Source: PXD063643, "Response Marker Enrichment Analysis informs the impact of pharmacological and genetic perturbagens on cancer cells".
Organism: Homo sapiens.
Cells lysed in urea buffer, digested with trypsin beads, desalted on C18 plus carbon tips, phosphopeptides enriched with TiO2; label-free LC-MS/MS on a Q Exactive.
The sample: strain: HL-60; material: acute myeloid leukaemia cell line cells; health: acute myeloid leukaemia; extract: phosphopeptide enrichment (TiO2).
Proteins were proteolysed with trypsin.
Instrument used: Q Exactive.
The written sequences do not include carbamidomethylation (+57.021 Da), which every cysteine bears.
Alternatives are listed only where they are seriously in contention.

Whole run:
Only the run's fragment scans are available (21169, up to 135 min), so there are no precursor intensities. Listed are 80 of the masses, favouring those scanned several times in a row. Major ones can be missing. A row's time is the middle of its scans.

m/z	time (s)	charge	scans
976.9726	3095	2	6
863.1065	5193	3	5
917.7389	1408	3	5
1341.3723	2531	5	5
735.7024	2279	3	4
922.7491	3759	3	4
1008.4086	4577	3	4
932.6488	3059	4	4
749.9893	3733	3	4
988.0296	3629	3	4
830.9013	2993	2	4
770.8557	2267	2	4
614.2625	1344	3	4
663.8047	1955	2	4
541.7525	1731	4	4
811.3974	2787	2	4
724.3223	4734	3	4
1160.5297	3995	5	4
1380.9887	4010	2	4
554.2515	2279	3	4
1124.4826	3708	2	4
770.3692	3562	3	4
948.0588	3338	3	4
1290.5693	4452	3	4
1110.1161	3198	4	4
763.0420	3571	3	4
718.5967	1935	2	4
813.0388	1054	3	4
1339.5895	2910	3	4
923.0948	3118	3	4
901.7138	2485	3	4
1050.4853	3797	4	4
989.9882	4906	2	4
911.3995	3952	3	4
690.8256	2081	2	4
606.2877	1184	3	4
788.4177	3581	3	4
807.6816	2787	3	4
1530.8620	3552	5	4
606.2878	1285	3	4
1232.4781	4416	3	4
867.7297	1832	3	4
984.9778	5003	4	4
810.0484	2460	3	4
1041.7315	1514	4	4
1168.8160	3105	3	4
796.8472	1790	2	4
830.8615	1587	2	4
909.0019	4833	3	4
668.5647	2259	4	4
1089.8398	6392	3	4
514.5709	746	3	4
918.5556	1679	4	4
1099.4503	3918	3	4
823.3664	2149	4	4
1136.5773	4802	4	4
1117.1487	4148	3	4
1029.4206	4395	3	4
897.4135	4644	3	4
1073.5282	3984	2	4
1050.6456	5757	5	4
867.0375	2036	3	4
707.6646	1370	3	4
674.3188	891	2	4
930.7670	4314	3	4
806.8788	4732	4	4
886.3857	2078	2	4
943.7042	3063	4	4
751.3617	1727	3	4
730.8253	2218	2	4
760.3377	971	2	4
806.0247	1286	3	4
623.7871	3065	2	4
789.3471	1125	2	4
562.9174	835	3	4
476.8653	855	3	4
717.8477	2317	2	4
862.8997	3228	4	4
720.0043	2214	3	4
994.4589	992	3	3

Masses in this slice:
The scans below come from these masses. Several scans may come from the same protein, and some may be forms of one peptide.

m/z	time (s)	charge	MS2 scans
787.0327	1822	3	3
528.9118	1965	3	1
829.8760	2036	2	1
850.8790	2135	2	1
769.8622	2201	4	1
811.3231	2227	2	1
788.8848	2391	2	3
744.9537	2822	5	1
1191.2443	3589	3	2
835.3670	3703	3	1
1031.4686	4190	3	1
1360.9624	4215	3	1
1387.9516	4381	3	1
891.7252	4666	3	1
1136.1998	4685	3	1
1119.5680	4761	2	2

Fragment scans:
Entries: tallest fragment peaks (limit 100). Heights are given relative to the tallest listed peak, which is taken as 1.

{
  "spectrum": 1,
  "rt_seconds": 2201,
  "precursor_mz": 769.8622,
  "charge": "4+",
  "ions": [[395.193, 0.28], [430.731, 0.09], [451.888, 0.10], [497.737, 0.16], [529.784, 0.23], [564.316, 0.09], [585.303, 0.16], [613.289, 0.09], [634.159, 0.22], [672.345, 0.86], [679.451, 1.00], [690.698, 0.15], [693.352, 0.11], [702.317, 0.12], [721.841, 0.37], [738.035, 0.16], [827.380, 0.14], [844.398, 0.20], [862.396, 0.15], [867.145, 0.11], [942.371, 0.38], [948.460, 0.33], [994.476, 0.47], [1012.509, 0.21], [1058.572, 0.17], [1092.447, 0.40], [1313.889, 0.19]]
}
Fragment ions: {"y6": 679.451, "y7++": 430.731, "y9": 1058.572, "y9++": 529.784, "y10-NH3++": 585.303, "b6-H2O": 613.289}
Hits:
#1 ESLTEAEVATEKEGEDGDQPTT(+79.97)PPKPLK, about even

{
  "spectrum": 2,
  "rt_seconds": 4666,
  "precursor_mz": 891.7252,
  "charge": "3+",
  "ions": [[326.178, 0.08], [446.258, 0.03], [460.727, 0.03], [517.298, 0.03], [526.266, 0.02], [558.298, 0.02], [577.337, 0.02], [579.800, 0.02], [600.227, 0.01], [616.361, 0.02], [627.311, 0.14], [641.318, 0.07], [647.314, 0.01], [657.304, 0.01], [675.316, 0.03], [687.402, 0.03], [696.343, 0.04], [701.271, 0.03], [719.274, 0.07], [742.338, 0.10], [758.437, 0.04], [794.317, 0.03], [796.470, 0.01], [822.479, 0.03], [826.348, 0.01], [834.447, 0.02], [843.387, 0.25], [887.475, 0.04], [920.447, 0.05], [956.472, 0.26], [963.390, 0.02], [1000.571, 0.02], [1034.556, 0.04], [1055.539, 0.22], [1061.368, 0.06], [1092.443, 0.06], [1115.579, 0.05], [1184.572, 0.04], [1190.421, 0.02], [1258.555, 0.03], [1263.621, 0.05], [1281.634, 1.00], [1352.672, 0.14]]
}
Fragment ions: {"y4": 526.266, "y5": 627.311, "y6": 742.338, "y7": 843.387, "y8": 956.472, "y9": 1055.539, "y10": 1184.572, "y11": 1281.634, "y11++": 641.318, "y12": 1352.672, "b9": 1061.368, "y11-H2O": 1263.621, "b9-H3PO4": 963.390, "b10-H2O": 1190.421}
Hits:
#1 TSTFCGT(+79.97)PEFLAPEVLTDTSYTR, about even
#2 TS(+79.97)TFCGTPEFLAPEVLTDTSYTR, less likely
#3 TST(+79.97)FCGTPEFLAPEVLTDTSYTR, less likely
#4 T(+79.97)STFCGTPEFLAPEVLTDTSYTR, less likely

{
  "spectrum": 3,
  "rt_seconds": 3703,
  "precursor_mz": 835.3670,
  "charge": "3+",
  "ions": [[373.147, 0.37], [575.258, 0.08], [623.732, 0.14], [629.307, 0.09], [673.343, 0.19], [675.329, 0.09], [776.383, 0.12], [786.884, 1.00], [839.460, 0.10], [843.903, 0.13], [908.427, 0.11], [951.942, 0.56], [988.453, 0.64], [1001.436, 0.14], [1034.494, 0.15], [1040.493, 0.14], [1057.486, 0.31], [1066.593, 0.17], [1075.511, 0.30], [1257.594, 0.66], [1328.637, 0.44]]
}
Fragment ions: {"y6": 776.383, "y8": 988.453, "y18++": 1057.486, "y11-H3PO4": 1257.594, "y11-H3PO4++": 629.307, "y12-H3PO4": 1328.637, "y14-H3PO4++": 786.884, "y15-H3PO4++": 843.903, "y16-H3PO4++": 908.427, "y17-H3PO4++": 951.942, "b4-H2O": 373.147}
Hits:
#1 EGFGLSENPFASLS(+79.97)PDEQKDEK, highly likely
#2 EGFGLSENPFAS(+79.97)LSPDEQKDEK, less likely

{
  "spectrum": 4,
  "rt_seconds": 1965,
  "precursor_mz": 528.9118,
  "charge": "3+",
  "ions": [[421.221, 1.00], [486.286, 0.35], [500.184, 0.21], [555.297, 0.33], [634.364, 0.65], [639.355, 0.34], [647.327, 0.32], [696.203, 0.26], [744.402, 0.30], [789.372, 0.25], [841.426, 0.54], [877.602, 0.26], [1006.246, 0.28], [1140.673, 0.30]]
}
Fragment ions: {"y6": 647.327, "y7": 744.402, "y8": 841.426, "y8++": 421.221, "b4-H3PO4": 486.286}
Hits:
#1 RFS(+79.97)LCPPSSTPQK, highly likely

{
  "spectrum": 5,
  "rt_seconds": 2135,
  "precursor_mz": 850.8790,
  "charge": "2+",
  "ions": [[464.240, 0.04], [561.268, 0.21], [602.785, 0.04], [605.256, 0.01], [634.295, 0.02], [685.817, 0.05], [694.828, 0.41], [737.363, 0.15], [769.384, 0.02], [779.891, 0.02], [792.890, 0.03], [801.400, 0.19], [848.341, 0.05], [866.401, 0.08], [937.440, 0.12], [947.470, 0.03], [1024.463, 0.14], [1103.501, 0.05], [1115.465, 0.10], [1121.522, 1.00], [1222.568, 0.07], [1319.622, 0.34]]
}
Fragment ions: {"y6": 737.363, "y7": 866.401, "y8": 937.440, "y9": 1024.463, "y10": 1121.522, "y10++": 561.268, "y11": 1222.568, "y12": 1319.622, "y10-H2O": 1103.501, "y11-H2O++": 602.785, "y13-H3PO4++": 694.828, "PSAEGY internal": 605.256}
Hits:
#1 TLS(+79.97)PTPSAEGYQDVR, highly likely

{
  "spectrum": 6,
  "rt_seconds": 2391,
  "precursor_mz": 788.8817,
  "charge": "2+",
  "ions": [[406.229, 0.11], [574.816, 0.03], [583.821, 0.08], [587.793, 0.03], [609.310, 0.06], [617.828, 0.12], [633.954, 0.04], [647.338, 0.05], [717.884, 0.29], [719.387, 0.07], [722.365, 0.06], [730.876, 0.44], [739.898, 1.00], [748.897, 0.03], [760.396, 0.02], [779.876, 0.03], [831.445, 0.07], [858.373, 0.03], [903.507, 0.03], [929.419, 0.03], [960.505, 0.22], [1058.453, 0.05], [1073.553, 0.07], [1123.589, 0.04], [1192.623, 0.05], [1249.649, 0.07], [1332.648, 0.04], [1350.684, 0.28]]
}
Fragment ions: {"y4": 406.229, "y7": 719.387, "y9": 903.507, "y11": 1123.589, "b8": 858.373, "b9": 929.419, "b10": 1058.453, "y12-H3PO4": 1192.623, "y13-H3PO4": 1249.649, "y14-H3PO4": 1350.684, "b8-H3PO4": 760.396, "b9-H3PO4": 831.445, "b11-H3PO4": 1073.553, "prec-H3PO4++": 739.898, "prec-H2O++": 779.876}
Hits:
#1 KTGS(+79.97)YGALAEITASK, highly likely

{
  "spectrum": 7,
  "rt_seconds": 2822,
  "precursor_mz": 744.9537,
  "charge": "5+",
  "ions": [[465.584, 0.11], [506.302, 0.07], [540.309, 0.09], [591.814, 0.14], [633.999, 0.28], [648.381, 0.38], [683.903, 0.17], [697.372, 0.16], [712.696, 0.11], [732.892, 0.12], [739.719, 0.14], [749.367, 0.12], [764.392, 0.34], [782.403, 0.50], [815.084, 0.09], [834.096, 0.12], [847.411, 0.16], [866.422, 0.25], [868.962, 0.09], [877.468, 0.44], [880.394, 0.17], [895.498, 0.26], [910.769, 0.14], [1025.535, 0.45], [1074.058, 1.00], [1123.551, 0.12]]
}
Fragment ions: {"y5": 540.309, "y12++": 697.372, "y13++": 732.892, "b8": 782.403, "b9": 895.498, "y12-H3PO4++": 648.381, "y13-H3PO4++": 683.903, "y19-H3PO4++": 1025.535, "y20-H3PO4++": 1074.058, "b5-NH3": 506.302, "b8-H2O": 764.392, "b9-H2O": 877.468}
Hits:
#1 QLPALDGSLMGPES(+79.97)PPAQEEEAPVS(+79.97)PHKKPAPQK, about even

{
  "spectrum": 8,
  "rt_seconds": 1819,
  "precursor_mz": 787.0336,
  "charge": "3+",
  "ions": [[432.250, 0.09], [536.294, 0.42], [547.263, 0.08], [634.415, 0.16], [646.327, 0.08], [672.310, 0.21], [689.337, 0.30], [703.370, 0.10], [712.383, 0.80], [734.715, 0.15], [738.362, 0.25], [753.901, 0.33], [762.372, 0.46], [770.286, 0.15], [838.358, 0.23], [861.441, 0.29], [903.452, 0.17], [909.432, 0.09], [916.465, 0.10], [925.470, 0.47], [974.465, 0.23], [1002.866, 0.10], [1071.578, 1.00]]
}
Fragment ions: {"y3": 432.250, "y6": 762.372, "y7": 861.441, "y9": 1071.578, "y9++": 536.294, "y13++": 712.383, "y13-H2O++": 703.370, "y14-H3PO4++": 753.901, "b8-H3PO4": 838.358}
Hits:
#1 TPESQPDT(+79.97)PPGTPLVSQDEKR, more likely than not
#2 T(+79.97)PESQPDTPPGTPLVSQDEKR, less likely

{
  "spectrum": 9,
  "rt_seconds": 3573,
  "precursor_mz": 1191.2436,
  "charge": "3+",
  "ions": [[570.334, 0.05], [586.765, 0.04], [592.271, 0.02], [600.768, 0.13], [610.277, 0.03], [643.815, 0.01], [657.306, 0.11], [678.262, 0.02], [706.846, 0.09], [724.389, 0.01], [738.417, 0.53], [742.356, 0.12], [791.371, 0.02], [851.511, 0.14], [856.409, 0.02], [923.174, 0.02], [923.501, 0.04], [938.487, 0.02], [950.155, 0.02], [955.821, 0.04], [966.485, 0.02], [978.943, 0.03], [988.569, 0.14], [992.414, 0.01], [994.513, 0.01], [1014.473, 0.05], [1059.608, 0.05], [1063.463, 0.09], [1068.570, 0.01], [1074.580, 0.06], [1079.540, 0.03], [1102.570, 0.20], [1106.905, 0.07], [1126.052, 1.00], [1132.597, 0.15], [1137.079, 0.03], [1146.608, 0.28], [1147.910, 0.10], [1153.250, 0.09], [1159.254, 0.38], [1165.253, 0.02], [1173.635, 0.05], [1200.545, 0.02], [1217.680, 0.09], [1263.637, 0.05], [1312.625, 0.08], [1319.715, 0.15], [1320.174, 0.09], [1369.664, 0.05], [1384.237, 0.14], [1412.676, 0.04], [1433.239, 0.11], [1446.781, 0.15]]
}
Fragment ions: {"y6": 570.334, "y8": 738.417, "y9": 851.511, "y10": 988.569, "y11": 1059.608, "y13": 1217.680, "y15": 1446.781, "b18++": 1063.463, "y20-NH3++": 994.513, "b6-H3PO4": 610.277, "b18-H3PO4++": 1014.473}
Hits:
#1 SS(+79.97)PQLDPLRKS(+79.97)PTMEQAVQTASAHLPAPAAVGR, about even
#2 S(+79.97)SPQLDPLRKS(+79.97)PTMEQAVQTASAHLPAPAAVGR, less likely
#3 SS(+79.97)PQLDPLRKSPT(+79.97)MEQAVQTASAHLPAPAAVGR, less likely
#4 S(+79.97)SPQLDPLRKSPT(+79.97)MEQAVQTASAHLPAPAAVGR, less likely

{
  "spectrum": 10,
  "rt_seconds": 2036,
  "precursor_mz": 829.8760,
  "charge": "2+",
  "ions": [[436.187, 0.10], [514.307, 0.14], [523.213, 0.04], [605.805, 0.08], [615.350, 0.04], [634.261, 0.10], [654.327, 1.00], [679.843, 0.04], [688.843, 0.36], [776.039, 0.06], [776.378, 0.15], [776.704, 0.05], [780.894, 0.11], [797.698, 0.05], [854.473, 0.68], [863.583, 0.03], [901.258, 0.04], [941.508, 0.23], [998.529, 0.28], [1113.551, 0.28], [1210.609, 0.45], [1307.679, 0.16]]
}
Fragment ions: {"y4": 514.307, "y5": 615.350, "y8": 854.473, "y9": 941.508, "y10": 998.529, "y11": 1113.551, "y12": 1210.609, "y12++": 605.805, "y13": 1307.679, "y13++": 654.327, "y14-H3PO4++": 688.843, "prec-H3PO4++": 780.894}
Hits:
#1 SPS(+79.97)PPDGSPAATPEIR, more likely than not
#2 S(+79.97)PSPPDGSPAATPEIR, less likely

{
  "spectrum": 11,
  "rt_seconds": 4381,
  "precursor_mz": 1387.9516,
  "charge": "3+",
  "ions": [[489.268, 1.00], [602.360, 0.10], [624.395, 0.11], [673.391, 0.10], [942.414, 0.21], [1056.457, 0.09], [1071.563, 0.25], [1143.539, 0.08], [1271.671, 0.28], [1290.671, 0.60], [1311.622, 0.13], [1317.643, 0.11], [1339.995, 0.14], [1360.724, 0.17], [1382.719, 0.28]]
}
Fragment ions: {"y5": 489.268, "y7": 673.391, "b7": 942.414, "b8": 1056.457, "y11-H3PO4": 1071.563}
Hits:
#1 FHINWEDNTEKLEDAESS(+79.97)NPNLQSLLS(+79.97)TDALPSASK selected as M+1, less likely
#2 FHINWEDNTEKLEDAES(+79.97)SNPNLQSLLS(+79.97)TDALPSASK selected as M+1, less likely
#3 FHINWEDNT(+79.97)EKLEDAESSNPNLQSLLS(+79.97)TDALPSASK selected as M+1, less likely

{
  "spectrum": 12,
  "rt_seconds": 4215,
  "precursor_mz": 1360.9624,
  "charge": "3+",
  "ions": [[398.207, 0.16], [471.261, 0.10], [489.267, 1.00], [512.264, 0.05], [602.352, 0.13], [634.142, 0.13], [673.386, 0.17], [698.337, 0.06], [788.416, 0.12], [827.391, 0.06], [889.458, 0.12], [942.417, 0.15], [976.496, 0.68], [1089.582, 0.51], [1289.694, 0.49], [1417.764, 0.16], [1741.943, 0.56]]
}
Fragment ions: {"y5": 489.267, "y6": 602.352, "y7": 673.386, "y8": 788.416, "y9": 889.458, "y10": 976.496, "y11": 1089.582, "y13": 1289.694, "y14": 1417.764, "y17": 1741.943, "b4": 512.264, "b5": 698.337, "b6": 827.391, "b7": 942.417, "y5-H2O": 471.261}
Hits:
#1 FHINWEDNTEKLEDAES(+79.97)SNPNLQSLLSTDALPSASK, about even
#2 FHINWEDNT(+79.97)EKLEDAESSNPNLQSLLSTDALPSASK, less likely
#3 FHINWEDNTEKLEDAESS(+79.97)NPNLQSLLSTDALPSASK, less likely

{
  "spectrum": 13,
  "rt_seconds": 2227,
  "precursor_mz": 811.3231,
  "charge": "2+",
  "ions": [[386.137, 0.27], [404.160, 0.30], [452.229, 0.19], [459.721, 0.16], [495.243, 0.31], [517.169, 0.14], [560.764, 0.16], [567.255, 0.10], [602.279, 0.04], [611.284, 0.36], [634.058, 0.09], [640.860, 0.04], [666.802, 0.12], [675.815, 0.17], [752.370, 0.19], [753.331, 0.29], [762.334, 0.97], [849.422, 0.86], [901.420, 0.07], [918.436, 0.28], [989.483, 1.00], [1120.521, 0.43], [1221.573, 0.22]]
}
Fragment ions: {"y3": 452.229, "y4": 567.255, "y6": 752.370, "y7": 849.422, "y8-H3PO4": 918.436, "y8-H3PO4++": 459.721, "y9-H3PO4": 989.483, "y9-H3PO4++": 495.243, "y10-H3PO4": 1120.521, "y10-H3PO4++": 560.764, "y11-H3PO4": 1221.573, "y11-H3PO4++": 611.284, "y12-H3PO4++": 675.815, "b3-H2O": 386.137, "b4-H2O": 517.169, "prec-H3PO4++": 762.334}
Hits:
#1 (+42.01)-METMAS(+79.97)PGKDNYR, almost certain

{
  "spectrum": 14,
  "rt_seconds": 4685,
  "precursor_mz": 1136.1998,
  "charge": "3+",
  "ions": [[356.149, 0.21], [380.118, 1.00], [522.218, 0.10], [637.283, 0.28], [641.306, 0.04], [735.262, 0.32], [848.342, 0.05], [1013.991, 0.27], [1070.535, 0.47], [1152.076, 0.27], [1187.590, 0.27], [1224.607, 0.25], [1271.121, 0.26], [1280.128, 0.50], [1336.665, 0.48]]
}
Fragment ions: {"y3": 380.118, "y6": 735.262, "y7": 848.342, "b18++": 1013.991, "b19++": 1070.535, "b20++": 1152.076, "b21++": 1187.590, "b23++": 1280.128, "b24++": 1336.665, "y6-H3PO4": 637.283, "b7-H2O": 641.306, "b23-H2O++": 1271.121}
Hits:
#1 GGMIQTAEQYQFLHHTLALYAGQLPEEPS(+79.97)P, about even

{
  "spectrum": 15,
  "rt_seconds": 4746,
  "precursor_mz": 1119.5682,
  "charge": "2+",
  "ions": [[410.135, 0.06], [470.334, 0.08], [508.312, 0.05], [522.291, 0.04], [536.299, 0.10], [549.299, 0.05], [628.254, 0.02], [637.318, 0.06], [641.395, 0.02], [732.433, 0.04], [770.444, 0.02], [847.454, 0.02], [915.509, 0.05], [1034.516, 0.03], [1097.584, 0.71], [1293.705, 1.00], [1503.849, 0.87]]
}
Fragment ions: {"y4": 470.334, "y6": 641.395, "y7": 770.444, "y10": 1097.584, "y10++": 549.299, "y12": 1293.705, "y14": 1503.849, "b3": 410.135, "b5-H3PO4": 522.291, "b6-H3PO4": 637.318, "b8-H3PO4": 847.454}
Hits:
#1 S(+79.97)ELPLDPLPVPTEEGNPLLK, highly likely

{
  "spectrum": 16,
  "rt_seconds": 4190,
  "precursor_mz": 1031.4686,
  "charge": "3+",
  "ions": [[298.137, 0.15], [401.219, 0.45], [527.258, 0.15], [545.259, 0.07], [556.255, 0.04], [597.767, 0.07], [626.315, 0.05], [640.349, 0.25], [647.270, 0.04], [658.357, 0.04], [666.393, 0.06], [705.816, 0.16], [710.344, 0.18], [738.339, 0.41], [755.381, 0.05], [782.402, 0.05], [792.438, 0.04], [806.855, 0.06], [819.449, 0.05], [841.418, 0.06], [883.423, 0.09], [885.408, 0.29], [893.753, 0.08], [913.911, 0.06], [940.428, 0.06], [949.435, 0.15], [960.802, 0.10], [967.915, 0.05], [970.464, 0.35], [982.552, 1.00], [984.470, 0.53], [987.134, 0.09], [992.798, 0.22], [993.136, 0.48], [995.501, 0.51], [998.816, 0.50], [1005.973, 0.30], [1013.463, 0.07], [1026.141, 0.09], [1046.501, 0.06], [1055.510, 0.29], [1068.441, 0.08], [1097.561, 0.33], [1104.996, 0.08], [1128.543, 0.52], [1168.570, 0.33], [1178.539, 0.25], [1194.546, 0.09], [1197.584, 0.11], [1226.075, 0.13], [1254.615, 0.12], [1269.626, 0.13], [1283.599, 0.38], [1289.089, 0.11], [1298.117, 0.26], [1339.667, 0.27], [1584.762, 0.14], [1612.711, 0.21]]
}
Fragment ions: {"y3": 401.219, "y9": 1068.441, "b7": 738.339, "b8": 885.408, "b9": 984.470, "b10": 1097.561, "b12": 1269.626, "b15": 1584.762, "y5-H3PO4": 527.258, "y6-H3PO4": 640.349, "y7-H3PO4": 755.381, "y8-H3PO4": 883.423, "y9-H3PO4": 970.464, "y11-H3PO4": 1194.546, "y13-H3PO4++": 705.816, "y15-H3PO4": 1612.711, "y15-H3PO4++": 806.855, "y17-H3PO4++": 913.911, "y18-H3PO4++": 949.435, "y19-H3PO4++": 1005.973, "y20-H3PO4++": 1055.510, "y22-H3PO4++": 1197.584, "y24-H3PO4++": 1283.599, "b3-H2O": 298.137, "b12-H2O++": 626.315, "b23-NH3++": 1226.075, "a7": 710.344, "prec-H3PO4+++": 998.816}
Hits:
#1 DSLLDGHFVLATLSDTDSHSQDLGS(+79.97)PER, almost certain

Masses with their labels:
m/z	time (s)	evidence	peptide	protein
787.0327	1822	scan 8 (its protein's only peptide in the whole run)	TPESQPDT(+79.97)PPGTPLVSQDEKR (uncertain)	PNKP, if the peptide is right (rests on one peptide)
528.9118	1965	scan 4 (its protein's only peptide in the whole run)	RFS(+79.97)LCPPSSTPQK	OSBPL5 (rests on one peptide)
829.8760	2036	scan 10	SPS(+79.97)PPDGSPAATPEIR (site uncertain)	BIN1
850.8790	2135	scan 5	TLS(+79.97)PTPSAEGYQDVR	ABLIM1
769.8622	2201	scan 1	ESLTEAEVATEKEGEDGDQPTT(+79.97)PPKPLK (uncertain)	LIG1, if the peptide is right
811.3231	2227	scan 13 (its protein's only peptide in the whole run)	(+42.01)-METMAS(+79.97)PGKDNYR	KPNA6 (rests on one peptide)
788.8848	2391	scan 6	KTGS(+79.97)YGALAEITASK	PPP1R12A
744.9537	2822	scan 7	QLPALDGSLMGPES(+79.97)PPAQEEEAPVS(+79.97)PHKKPAPQK (uncertain)	KRI1, if the peptide is right
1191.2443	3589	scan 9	SS(+79.97)PQLDPLRKS(+79.97)PTMEQAVQTASAHLPAPAAVGR (only a guess)	LSM14A, if the peptide is right
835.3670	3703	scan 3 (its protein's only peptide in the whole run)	EGFGLSENPFASLS(+79.97)PDEQKDEK (site uncertain)	NUP42 (rests on one peptide)
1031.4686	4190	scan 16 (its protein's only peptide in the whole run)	DSLLDGHFVLATLSDTDSHSQDLGS(+79.97)PER	RAD9A (rests on one peptide)
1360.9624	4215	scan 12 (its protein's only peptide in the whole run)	FHINWEDNTEKLEDAES(+79.97)SNPNLQSLLSTDALPSASK (site uncertain)	ASF1A (rests on one peptide)
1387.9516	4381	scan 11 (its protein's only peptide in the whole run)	FHINWEDNTEKLEDAESS(+79.97)NPNLQSLLS(+79.97)TDALPSASK selected as M+1 (only a guess)	ASF1A, if the peptide is right (rests on one peptide)
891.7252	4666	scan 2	TSTFCGT(+79.97)PEFLAPEVLTDTSYTR (site uncertain)	PKN1
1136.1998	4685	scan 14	GGMIQTAEQYQFLHHTLALYAGQLPEEPS(+79.97)P (uncertain)	PTPN7, if the peptide is right
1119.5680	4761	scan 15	S(+79.97)ELPLDPLPVPTEEGNPLLK	SLC1A5